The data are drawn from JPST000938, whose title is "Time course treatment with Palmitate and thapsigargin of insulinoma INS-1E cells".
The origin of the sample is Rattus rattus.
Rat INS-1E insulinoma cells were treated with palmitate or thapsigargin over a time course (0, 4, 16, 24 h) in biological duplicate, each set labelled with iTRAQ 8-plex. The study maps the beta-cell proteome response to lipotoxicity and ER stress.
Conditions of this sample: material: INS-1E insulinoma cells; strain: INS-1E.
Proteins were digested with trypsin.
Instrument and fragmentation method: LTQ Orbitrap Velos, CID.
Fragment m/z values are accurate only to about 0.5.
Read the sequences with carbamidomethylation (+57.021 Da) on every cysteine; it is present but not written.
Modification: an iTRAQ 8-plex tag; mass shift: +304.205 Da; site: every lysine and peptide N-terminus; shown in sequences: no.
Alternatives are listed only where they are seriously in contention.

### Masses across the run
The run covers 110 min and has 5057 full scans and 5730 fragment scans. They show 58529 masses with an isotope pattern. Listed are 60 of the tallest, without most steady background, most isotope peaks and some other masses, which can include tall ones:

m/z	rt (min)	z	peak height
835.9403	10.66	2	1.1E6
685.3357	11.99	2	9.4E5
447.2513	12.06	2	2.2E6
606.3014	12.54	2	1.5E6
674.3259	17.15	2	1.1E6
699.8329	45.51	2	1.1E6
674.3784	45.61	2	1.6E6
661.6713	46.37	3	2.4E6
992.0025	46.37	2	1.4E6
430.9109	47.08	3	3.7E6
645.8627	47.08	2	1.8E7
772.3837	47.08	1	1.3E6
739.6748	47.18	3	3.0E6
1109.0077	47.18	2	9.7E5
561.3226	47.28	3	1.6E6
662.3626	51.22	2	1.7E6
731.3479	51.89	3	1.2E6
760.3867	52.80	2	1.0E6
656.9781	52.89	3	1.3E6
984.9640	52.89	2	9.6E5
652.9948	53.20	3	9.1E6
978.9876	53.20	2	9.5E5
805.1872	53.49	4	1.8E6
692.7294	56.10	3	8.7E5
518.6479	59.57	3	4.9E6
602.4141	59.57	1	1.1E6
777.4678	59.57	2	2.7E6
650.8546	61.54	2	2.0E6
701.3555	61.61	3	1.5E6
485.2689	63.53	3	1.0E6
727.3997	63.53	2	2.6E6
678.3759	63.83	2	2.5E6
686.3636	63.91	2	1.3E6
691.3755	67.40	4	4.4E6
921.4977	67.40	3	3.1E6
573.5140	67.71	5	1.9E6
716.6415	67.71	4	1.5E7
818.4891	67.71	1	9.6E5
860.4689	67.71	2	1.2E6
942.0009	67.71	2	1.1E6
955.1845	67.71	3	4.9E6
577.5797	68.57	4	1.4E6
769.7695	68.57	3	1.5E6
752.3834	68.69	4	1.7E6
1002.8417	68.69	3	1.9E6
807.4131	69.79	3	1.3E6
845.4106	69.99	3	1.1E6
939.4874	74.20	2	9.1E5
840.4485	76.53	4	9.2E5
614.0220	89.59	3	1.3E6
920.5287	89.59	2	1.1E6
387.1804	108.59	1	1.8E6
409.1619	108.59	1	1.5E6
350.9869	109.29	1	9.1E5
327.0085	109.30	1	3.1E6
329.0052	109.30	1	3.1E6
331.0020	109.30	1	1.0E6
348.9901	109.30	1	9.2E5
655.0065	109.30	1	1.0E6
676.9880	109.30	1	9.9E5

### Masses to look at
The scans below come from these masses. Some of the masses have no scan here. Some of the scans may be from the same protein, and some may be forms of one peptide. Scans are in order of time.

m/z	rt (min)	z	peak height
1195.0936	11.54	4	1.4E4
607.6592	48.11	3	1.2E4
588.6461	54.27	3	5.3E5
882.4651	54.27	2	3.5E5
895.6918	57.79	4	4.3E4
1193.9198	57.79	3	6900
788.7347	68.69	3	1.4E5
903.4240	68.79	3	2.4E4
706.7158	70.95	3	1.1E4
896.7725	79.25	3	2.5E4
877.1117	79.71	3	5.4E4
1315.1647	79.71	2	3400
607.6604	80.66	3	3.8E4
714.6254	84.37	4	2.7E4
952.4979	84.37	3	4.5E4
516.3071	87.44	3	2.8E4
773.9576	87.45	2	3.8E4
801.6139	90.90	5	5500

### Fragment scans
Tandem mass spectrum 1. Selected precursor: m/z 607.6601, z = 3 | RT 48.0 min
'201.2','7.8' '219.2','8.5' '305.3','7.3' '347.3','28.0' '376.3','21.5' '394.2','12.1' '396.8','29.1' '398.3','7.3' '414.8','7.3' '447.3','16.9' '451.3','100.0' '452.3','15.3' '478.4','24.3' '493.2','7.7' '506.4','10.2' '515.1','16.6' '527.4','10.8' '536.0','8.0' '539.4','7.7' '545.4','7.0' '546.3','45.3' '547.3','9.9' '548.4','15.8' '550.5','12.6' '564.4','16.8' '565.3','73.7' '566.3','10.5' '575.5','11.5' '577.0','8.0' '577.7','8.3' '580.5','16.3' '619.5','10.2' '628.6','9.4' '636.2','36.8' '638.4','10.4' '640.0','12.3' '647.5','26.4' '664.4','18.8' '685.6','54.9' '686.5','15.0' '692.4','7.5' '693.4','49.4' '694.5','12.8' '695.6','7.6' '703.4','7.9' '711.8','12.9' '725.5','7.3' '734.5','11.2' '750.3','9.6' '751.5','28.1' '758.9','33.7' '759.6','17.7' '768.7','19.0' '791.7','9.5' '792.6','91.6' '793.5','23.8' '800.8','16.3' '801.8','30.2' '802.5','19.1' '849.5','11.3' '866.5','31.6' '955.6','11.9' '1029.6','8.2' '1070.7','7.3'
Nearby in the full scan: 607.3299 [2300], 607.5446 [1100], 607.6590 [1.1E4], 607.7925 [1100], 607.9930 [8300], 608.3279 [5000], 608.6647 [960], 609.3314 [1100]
Best hit: AAVM[+15.9949]VYDDANK, confident
From: ENAH, actin regulator (Enah, A0A8I6GMP8, Rattus norvegicus)
Labelled peaks:
451.3 y1
792.6 b5
565.3 y2
685.6 b10^2+
693.4 b4
546.3 b3
636.2 y3
866.5 y5
396.8 b5^2+
751.5 y4
478.4 b6^2+
793.5 b5 iso1
376.3 b1
447.3 b2
548.4 y2-NH3
452.3 y1 iso1
694.5 b4 iso1
955.6 b6
734.5 y4-NH3
566.3 y2 iso1
638.4 y8^2+
506.4 y6-H2O^2+
1029.6 y6
536.0 b7^2+
1070.7 b7

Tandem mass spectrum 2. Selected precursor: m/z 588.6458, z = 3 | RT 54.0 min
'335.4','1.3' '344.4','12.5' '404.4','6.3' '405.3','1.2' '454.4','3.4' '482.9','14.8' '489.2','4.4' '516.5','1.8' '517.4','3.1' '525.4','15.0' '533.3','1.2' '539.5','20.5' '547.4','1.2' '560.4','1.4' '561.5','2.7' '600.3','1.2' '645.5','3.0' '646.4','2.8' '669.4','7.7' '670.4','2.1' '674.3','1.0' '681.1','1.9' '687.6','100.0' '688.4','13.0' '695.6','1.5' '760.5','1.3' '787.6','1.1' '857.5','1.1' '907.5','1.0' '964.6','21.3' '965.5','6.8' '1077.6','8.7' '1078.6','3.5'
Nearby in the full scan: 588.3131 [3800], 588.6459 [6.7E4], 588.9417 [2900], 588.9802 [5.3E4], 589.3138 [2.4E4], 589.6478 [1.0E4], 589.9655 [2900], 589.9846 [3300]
Best hit: VLQDM[+15.9949]GLPTGAEGR, confident
From: Interleukin enhancer-binding factor 3 (Ilf3, Q9JIL3, Rattus norvegicus)
Labelled peaks:
687.6 y7
964.6 b6
539.5 b7^2+
482.9 b6^2+
688.4 y7 iso1
344.4 y7^2+
1077.6 b7
669.4 y7-H2O
965.5 b6 iso1
404.4 b1
489.2 y5
1078.6 b7 iso1
454.4 b5^2+
517.4 b2
645.5 b3
760.5 b4
405.3 b1 iso1
857.5 y9
907.5 b5

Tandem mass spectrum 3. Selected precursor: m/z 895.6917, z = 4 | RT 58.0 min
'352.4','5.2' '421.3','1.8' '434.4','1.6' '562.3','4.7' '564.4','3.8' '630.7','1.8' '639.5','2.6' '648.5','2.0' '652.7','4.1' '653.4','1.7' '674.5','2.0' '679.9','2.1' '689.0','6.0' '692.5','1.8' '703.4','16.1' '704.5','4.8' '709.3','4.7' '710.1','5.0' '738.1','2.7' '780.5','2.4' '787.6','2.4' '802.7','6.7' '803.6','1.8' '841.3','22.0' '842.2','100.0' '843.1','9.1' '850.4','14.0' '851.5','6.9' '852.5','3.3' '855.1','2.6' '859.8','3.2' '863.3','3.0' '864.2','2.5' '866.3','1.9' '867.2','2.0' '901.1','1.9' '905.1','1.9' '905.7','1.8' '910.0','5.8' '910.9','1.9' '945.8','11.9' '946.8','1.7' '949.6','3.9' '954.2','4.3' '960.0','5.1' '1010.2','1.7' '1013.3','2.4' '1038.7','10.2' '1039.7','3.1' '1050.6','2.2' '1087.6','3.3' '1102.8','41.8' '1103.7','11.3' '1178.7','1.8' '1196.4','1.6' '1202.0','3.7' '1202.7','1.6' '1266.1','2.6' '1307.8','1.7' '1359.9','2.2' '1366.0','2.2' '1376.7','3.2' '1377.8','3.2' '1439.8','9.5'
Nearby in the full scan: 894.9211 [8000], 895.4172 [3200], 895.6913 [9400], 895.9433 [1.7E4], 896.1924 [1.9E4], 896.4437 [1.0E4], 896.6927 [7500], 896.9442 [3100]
Best hit: AADGPGDRFIIGESQAGEQPTQTVM[+15.9949]PGQVM[+15.9949]R, confident
From: Gephyrin (Gphn, Q03555, Rattus norvegicus)
Labelled peaks:
1102.8 b19^2+
703.4 y6
850.4 y7
945.8 b16^2+ or y17^2+
1038.7 b18^2+
851.5 y7 iso1
689.0 y12^2+
910.0 b15^2+
352.4 y6^2+
704.5 y6 iso1
562.3 b3
949.6 y8
1202.0 b21^2+
1376.7 y12
1377.8 y12 iso1
738.1 b12^2+
1050.6 y9
1366.0 b24^2+

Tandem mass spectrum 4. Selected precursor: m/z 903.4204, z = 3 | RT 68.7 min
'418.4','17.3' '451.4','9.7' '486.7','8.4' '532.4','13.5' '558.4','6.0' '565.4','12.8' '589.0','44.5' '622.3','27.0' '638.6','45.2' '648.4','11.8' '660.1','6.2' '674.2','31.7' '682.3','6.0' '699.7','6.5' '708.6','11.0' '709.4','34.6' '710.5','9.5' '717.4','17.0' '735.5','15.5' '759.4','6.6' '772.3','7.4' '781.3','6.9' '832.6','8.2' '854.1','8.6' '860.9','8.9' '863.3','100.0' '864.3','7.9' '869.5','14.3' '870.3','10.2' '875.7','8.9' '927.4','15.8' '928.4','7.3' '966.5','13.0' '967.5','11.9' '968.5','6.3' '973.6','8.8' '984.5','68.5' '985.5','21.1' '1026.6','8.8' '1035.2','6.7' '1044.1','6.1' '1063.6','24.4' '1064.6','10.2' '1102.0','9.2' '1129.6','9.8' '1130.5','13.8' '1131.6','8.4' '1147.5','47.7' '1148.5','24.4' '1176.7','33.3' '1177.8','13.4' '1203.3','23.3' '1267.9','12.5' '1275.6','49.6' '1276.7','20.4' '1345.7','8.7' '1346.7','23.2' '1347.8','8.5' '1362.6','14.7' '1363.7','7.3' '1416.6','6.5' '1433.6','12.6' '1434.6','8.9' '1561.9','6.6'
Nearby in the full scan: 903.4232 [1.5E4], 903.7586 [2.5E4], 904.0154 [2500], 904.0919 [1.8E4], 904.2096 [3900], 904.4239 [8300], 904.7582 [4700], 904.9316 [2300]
Best hit: LTESPCALVASQYGW[+31.9898]SGNM[+15.9949]ER, fairly confident
From: Endoplasmin (Hsp90b1, Q66HD0, Rattus norvegicus)
Labelled peaks:
863.3 b13^2+
984.5 y8
1275.6 y10
1147.5 y9
638.6 y10^2+
589.0 b8^2+
709.4 y6
1176.7 b8
674.2 b10^2+
622.3 y5
1148.5 y9 iso1
1063.6 b7
1203.3 b19^2+
1346.7 b10
985.5 y8 iso1
1276.7 y10 iso1
418.4 b1
717.4 y12^2+ or b11^2+
927.4 y7
735.5 b4
1362.6 y11
1130.5 y9-NH3
1177.8 b8 iso1
966.5 y8-H2O
565.4 y4
1433.6 y12
1267.9 b20^2+
648.4 b3
708.6 b11-H2O^2+ or y12-H2O^2+
1064.6 b7 iso1
1129.6 b18^2+ or y9-H2O
451.4 y3
710.5 y6 iso1
1434.6 y12 iso1
854.1 b13-H2O^2+
1347.8 b10 iso1
1131.6 y9-NH3 iso1
832.6 b5
928.4 y7 iso1
1363.7 y11 iso1
1035.2 b16-H2O^2+
1561.9 b12
1416.6 y12-NH3
1044.1 b16^2+

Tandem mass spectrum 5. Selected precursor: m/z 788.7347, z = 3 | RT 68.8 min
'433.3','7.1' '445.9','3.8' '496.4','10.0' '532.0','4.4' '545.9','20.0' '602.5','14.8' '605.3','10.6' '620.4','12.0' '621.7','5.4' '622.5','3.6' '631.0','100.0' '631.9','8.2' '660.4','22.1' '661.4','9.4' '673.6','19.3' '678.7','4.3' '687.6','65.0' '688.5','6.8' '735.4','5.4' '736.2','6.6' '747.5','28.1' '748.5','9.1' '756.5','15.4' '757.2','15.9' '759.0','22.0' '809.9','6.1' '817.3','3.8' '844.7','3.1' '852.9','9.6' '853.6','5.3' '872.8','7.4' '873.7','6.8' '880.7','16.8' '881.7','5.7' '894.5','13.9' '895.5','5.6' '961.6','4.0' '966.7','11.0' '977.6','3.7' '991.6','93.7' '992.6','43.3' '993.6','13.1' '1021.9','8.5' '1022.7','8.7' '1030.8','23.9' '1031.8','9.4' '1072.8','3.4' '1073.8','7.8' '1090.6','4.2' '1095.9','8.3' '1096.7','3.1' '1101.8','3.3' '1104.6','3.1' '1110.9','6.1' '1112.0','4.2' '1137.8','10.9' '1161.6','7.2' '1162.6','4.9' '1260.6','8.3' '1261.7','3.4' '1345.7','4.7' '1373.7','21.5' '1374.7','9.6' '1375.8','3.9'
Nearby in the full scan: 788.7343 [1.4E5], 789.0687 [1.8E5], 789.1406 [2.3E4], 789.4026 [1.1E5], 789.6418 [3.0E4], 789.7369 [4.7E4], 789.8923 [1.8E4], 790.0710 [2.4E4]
Best hit: QGDREAELGLPFSPLCDR, confident
From: Dual specificity calcium/calmodulin-dependent 3',5'-cyclic nucleotide phosphodiesterase 1C (Pde1c, Q63421, Rattus norvegicus)
Labelled peaks:
631.0 b9^2+
991.6 y8
687.6 b10^2+
992.6 y8 iso1
747.5 y6
660.4 y5
1373.7 b10
545.9 b7^2+
880.7 y15^2+
602.5 b8^2+
894.5 y7
966.7 y17^2+
605.3 b3
496.4 y8^2+
1374.7 b10 iso1
852.9 b13^2+
661.4 y5 iso1
748.5 y6 iso1
1260.6 b9
1095.9 b17^2+
1161.6 y10
433.3 b1
736.2 b11^2+
895.5 y7 iso1
1162.6 y10 iso1
1090.6 b7
961.6 b6
445.9 b5^2+
1261.7 b9 iso1
1104.6 y9

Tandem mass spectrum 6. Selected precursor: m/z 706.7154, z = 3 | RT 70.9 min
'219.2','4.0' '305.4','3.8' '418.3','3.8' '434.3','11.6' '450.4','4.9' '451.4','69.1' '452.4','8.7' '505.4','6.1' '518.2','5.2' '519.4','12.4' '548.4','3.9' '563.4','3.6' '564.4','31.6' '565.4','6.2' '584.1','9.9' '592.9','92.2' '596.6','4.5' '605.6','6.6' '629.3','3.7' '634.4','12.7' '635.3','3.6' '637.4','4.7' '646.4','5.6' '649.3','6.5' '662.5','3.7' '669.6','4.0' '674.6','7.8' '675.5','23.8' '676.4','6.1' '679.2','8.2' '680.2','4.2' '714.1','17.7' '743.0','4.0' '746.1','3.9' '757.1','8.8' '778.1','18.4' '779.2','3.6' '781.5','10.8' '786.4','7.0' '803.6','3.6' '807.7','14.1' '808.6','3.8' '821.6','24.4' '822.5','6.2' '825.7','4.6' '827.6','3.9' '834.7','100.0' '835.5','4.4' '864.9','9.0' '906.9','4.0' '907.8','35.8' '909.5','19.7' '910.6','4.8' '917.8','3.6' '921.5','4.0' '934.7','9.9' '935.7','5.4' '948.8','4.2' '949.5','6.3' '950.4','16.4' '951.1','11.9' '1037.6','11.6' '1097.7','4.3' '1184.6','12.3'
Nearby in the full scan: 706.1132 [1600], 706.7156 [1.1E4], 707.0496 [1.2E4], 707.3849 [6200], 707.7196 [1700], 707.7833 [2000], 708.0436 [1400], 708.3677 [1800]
Best hit: EAEFQQM[+15.9949]LEQLK, confident
From: Sodium channel protein type 3 subunit alpha (Scn3a, P08104, Rattus norvegicus) (or a close relative)
Labelled peaks:
834.7 b11^2+
592.9 b7^2+
451.4 y1
564.4 y2
821.6 y4
675.5 y3-NH3
909.5 b5
778.1 b10^2+
714.1 b9^2+
807.7 y10^2+
634.4 b3
519.4 b6^2+
1184.6 b7
434.3 b1
1037.6 b6
781.5 b4
934.7 y5
584.1 b7-H2O^2+
452.4 y1 iso1
674.6 y3-H2O
605.6 y7^2+
565.4 y2 iso1
822.5 y4 iso1
505.4 b2
676.4 y3-NH3 iso1
935.7 y5 iso1
910.6 b5 iso1
743.0 y9^2+
669.6 y8^2+
635.3 b3 iso1
803.6 y4-H2O

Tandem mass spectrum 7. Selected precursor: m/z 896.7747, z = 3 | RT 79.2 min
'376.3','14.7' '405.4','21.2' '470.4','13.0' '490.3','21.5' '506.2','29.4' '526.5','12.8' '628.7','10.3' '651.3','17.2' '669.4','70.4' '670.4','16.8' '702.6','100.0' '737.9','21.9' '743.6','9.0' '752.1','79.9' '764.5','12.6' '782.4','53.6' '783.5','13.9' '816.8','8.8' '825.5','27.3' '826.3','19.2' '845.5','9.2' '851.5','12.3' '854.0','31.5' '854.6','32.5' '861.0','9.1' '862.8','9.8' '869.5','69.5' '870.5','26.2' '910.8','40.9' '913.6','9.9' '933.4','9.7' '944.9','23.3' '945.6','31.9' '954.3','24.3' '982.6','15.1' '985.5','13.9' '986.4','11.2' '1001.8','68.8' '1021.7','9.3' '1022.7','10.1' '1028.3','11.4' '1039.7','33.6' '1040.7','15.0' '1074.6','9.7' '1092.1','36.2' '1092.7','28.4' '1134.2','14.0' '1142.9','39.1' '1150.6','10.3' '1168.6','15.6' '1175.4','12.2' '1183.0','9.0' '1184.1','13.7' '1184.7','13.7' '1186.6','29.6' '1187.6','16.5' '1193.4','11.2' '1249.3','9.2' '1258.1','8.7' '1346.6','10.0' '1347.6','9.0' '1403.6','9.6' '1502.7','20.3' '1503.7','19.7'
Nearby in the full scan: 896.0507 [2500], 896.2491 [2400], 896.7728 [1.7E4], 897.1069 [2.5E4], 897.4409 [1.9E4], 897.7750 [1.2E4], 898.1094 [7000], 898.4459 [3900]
Best hit: ANPDPNCCLGVFGLSLYTTER, confident
From: Transformer-2 protein homolog beta (Tra2b, P62997, Rattus norvegicus)
Labelled peaks:
702.6 b10^2+ or b4
752.1 b11^2+
669.4 y5
869.5 y7
1001.8 b16-H2O^2+
782.4 y6
910.8 b14^2+
1142.9 b18^2+
1092.1 b17^2+
1039.7 y9
945.6 y16^2+
854.0 b13^2+
1186.6 y10
506.2 y4
825.5 b12^2+
870.5 y7 iso1
954.3 b15^2+
490.3 b2
405.4 y3
1502.7 b11
1503.7 b11 iso1
651.3 y5-H2O
670.4 y5 iso1
1187.6 y10 iso1
982.6 y8
1040.7 y9 iso1
376.3 b1
783.5 y6 iso1
1184.1 b19-H2O^2+
764.5 y6-H2O
851.5 y7-H2O
1193.4 b19^2+
1346.6 b9
913.6 b6
1403.6 b10
1347.6 b9 iso1

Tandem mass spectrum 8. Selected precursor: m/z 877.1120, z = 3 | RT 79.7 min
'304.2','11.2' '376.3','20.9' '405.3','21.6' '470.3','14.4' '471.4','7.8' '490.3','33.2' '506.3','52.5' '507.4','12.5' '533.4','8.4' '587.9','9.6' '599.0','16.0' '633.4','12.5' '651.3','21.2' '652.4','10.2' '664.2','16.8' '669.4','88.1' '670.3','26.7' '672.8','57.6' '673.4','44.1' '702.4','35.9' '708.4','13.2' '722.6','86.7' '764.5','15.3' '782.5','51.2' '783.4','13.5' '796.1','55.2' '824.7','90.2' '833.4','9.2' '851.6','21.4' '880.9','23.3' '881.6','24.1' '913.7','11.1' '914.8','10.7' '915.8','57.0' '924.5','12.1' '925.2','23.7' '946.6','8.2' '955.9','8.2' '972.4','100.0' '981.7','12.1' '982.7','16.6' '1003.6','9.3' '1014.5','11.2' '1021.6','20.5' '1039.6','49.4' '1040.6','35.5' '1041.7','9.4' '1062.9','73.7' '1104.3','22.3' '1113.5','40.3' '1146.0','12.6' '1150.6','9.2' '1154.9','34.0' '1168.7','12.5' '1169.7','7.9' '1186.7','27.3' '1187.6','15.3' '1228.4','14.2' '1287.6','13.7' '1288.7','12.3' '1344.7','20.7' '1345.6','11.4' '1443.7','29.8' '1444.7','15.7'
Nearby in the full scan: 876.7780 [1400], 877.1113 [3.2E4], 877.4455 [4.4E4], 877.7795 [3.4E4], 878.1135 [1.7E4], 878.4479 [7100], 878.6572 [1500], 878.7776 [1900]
Best hit: ANPDPNTCLGVFGLSLYTTER, confident
From: a variant or close relative of Transformer-2 protein homolog beta (Tra2b, P62997, Rattus norvegicus)
Labelled peaks:
824.7 b13^2+
669.4 y5
722.6 b11^2+
1062.9 b17^2+
672.8 b10^2+
915.8 y16^2+ or b15-H2O^2+
796.1 b12^2+
506.3 y4
782.5 y6
1039.6 y9
1113.5 b18^2+
702.4 b4
1040.6 y9 iso1
1154.9 b19-H2O^2+
490.3 b2
1443.7 b11
1186.7 y10
670.3 y5 iso1
880.9 b14^2+
1104.3 b18-H2O^2+
405.3 y3
851.6 y7-H2O
651.3 y5-H2O
376.3 b1
1344.7 b10
1021.6 y9-H2O
982.7 y8
1444.7 b11 iso1
764.5 y6-H2O
1187.6 y10 iso1
1228.4 b20^2+
1287.6 b9
783.4 y6 iso1
507.4 y4 iso1
1168.7 y10-H2O
1288.7 b9 iso1
924.5 b15^2+
1345.6 b10 iso1
304.2 y2
1014.5 b7
652.4 y5-H2O iso1
1169.7 y10-H2O iso1

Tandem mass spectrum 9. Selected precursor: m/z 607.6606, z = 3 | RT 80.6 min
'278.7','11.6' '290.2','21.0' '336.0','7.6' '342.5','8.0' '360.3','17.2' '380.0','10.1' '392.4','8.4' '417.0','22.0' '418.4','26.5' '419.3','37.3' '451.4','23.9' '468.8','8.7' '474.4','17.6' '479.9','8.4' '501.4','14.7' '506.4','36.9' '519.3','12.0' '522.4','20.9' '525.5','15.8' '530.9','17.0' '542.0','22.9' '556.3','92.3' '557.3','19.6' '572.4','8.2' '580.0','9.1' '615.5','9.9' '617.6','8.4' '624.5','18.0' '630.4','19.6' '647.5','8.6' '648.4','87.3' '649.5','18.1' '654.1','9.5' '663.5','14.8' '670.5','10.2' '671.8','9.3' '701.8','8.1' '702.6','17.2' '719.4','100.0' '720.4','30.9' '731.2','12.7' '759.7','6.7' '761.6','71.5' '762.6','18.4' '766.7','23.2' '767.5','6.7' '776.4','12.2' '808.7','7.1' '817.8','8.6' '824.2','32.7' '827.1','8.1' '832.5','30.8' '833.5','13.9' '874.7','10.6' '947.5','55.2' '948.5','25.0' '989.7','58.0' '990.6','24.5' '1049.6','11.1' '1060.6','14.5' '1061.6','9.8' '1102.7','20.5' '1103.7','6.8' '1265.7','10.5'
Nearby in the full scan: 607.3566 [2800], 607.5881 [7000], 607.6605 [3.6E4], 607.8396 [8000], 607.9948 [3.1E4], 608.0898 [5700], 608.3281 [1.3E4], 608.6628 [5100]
Best hit: LTELLDLYHEDR, confident
From: Vir like m6A methyltransferase associated (Virma, D3ZKC9, Rattus norvegicus)
Labelled peaks:
719.4 y5
556.3 y4
648.4 b3
761.6 b4
989.7 b6
947.5 y7
419.3 y3
824.2 b11^2+
720.4 y5 iso1
832.5 y6
418.4 b1
948.5 y7 iso1
990.6 b6 iso1
766.7 b10^2+
417.0 y6^2+
290.2 y2
1102.7 b7
557.3 y4 iso1
762.6 b4 iso1
649.5 b3 iso1
624.5 b8-H2O^2+
474.4 y7^2+
360.3 y5^2+
530.9 y8^2+
501.4 b2-H2O
1060.6 y8
833.5 y6 iso1
519.3 b2
874.7 b5
1265.7 b8
1061.6 y8 iso1
1103.7 b7 iso1

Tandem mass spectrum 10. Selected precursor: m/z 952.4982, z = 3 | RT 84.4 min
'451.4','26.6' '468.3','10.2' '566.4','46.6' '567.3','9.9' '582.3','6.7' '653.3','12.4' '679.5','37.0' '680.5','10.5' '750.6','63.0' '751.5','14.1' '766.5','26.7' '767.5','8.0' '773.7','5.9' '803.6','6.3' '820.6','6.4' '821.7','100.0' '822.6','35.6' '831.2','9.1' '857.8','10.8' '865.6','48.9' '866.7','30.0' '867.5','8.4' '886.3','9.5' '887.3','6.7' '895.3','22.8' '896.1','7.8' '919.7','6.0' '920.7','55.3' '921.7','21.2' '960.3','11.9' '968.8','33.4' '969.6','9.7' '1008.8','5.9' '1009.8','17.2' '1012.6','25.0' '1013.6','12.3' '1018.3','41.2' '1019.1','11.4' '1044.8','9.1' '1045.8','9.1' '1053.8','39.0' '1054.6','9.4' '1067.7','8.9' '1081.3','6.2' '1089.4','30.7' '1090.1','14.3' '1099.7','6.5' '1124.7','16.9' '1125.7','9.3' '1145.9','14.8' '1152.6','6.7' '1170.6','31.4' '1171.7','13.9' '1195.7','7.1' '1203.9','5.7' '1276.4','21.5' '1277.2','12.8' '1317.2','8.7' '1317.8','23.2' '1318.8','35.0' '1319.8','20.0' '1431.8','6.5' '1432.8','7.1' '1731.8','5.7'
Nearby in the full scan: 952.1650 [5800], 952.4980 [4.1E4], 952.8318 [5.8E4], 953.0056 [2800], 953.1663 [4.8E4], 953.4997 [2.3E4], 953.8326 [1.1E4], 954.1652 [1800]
Best hit: YNALVM[+15.9949]SAFNNDAGFVAALDK, confident
From: Cullin-1 (Cul1, A0A8I5Y0H0, Rattus norvegicus)
Labelled peaks:
821.7 y5
750.6 y4
920.7 y6
865.6 b5
566.4 y2
1018.3 b16^2+
1053.8 b17^2+
679.5 y3
822.6 y5 iso1
968.8 b15^2+
1170.6 b8
1089.4 b18^2+
766.5 b4
451.4 y1
1012.6 b6
1317.8 b9
895.3 b14^2+
921.7 y6 iso1
1124.7 y8
1145.9 b19^2+
751.5 y4 iso1
1171.7 b8 iso1
653.3 b3
1013.6 b6 iso1
680.5 y3 iso1
468.3 b1
567.3 y2 iso1
1125.7 y8 iso1
831.2 b12^2+
1044.8 b17-H2O^2+
1067.7 y7
767.5 b4 iso1
1432.8 b10 iso1
1195.7 y9
1152.6 b8-H2O
582.3 b2
1099.7 b7
1431.8 b10
803.6 y5-H2O
773.7 b11^2+
1731.8 b13

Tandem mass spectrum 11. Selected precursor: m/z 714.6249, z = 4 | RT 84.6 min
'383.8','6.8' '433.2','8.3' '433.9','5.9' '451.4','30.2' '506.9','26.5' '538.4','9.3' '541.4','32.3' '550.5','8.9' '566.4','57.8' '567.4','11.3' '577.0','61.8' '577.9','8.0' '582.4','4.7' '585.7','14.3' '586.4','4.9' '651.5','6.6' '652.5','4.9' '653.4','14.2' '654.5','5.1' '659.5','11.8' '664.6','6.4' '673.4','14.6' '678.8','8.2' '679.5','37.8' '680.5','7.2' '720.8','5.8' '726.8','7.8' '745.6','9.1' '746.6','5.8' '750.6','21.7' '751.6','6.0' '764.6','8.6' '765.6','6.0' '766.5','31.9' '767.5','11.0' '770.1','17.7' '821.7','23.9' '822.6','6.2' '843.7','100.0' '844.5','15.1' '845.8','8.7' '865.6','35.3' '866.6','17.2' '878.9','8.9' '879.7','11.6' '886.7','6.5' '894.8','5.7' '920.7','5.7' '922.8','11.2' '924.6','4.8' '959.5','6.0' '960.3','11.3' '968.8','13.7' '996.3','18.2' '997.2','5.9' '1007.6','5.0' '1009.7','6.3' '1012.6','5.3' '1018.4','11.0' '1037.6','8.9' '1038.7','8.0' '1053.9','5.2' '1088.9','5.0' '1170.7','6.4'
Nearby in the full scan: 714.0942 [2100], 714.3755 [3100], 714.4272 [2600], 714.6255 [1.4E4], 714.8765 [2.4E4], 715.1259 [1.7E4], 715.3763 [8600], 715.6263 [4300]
The same neutral mass as scan 10, at another charge and at about the same time. Shared peaks include scan 10's b15^2+, b16^2+, y1, y2, y3, y4, y5 and y6.
Best hit: YNALVM[+15.9949]SAFNNDAGFVAALDK, confident
From: Cullin-1 (Cul1, A0A8I5Y0H0, Rattus norvegicus)
Labelled peaks:
843.7 y13^2+
566.4 y2
679.5 y3
865.6 b5
766.5 b4
451.4 y1
821.7 y5
750.6 y4
996.3 y16^2+
770.1 y12^2+
653.4 b3
968.8 b15^2+
567.4 y2 iso1
922.8 y15^2+
1018.4 b16^2+
767.5 b4 iso1
878.9 y14^2+
550.5 b7^2+
764.6 b11-H2O^2+
680.5 y3 iso1
1170.7 b8
822.6 y5 iso1
751.6 y4 iso1
920.7 y6
1012.6 b6
654.5 b3 iso1
582.4 b2

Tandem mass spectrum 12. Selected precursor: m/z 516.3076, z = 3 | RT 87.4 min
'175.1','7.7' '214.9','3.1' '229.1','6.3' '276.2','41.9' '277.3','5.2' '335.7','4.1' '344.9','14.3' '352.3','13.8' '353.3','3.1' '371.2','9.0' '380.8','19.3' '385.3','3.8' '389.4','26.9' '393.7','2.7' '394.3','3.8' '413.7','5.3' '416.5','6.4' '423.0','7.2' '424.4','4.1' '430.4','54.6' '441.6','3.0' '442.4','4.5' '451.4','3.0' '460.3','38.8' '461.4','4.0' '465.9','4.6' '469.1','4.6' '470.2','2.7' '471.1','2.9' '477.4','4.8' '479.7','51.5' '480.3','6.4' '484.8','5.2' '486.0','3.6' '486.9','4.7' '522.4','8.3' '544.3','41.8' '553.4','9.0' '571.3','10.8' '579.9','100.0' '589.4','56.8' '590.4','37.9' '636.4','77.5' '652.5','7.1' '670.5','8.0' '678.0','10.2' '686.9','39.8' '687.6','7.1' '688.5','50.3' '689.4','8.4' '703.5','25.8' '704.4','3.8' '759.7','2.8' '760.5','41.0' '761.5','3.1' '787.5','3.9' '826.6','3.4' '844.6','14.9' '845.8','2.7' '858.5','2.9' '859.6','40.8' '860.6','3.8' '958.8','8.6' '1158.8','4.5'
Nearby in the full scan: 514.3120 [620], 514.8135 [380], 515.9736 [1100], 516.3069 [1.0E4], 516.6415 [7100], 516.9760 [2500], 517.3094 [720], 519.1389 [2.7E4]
Best hit: GDLIGVVEALTR, confident
From: Patatin-like phospholipase domain containing 6 (Pnpla6, M0R715, Rattus norvegicus)
Labelled peaks:
579.9 b9^2+
636.4 b10^2+
589.4 y5
430.4 b6^2+
479.7 y9^2+ or b7^2+
688.5 y6
276.2 y2
544.3 b8^2+
760.5 b5
859.6 b6
686.9 b11^2+
460.3 y4
389.4 y3
703.5 b4
380.8 b5^2+
844.6 y8
344.9 y6^2+
352.3 b4^2+
678.0 b11-H2O^2+
371.2 y3-H2O
958.8 b7
689.4 y6 iso1
670.5 y6-H2O
175.1 y1
423.0 y8^2+
477.4 b2
442.4 y4-H2O
1158.8 b9
461.4 y4 iso1
787.5 y7
394.3 y7^2+
385.3 y7-H2O^2+
704.4 b4 iso1
860.6 b6 iso1
826.6 y8-H2O
761.5 b5 iso1
845.8 y8 iso1

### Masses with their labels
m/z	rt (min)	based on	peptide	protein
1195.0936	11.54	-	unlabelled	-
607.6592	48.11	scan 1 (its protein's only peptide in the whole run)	AAVM[+15.9949]VYDDANK	Enah (rests on one peptide)
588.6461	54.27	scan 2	VLQDM[+15.9949]GLPTGAEGR	Ilf3
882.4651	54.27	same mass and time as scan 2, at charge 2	VLQDM[+15.9949]GLPTGAEGR	Ilf3
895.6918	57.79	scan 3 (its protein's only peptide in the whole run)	AADGPGDRFIIGESQAGEQPTQTVM[+15.9949]PGQVM[+15.9949]R	Gphn (rests on one peptide)
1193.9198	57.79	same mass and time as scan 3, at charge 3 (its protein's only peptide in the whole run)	AADGPGDRFIIGESQAGEQPTQTVM[+15.9949]PGQVM[+15.9949]R	Gphn (rests on one peptide)
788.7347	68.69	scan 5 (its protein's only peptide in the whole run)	QGDREAELGLPFSPLCDR	Pde1c (rests on one peptide)
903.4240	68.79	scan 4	LTESPCALVASQYGW[+31.9898]SGNM[+15.9949]ER	Hsp90b1
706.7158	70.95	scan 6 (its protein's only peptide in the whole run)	EAEFQQM[+15.9949]LEQLK	Scn3a (or a close relative) (rests on one peptide)
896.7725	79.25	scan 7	ANPDPNCCLGVFGLSLYTTER	Tra2b
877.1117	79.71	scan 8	ANPDPNTCLGVFGLSLYTTER	a variant or close relative of Tra2b
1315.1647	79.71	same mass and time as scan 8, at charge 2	ANPDPNTCLGVFGLSLYTTER	a variant or close relative of Tra2b
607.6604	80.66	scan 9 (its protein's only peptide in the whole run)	LTELLDLYHEDR	Virma (rests on one peptide)
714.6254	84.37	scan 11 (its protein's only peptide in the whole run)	YNALVM[+15.9949]SAFNNDAGFVAALDK	Cul1 (rests on one peptide)
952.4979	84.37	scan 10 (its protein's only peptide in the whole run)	YNALVM[+15.9949]SAFNNDAGFVAALDK	Cul1 (rests on one peptide)
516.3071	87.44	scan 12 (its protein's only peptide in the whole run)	GDLIGVVEALTR	Pnpla6 (rests on one peptide)
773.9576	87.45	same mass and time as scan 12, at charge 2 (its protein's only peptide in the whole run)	GDLIGVVEALTR	Pnpla6 (rests on one peptide)
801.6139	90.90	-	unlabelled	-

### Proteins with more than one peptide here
- Scans 7 and 8: 2 peptides of Transformer-2 protein homolog beta (Tra2b, P62997, Rattus norvegicus) or of its close relatives.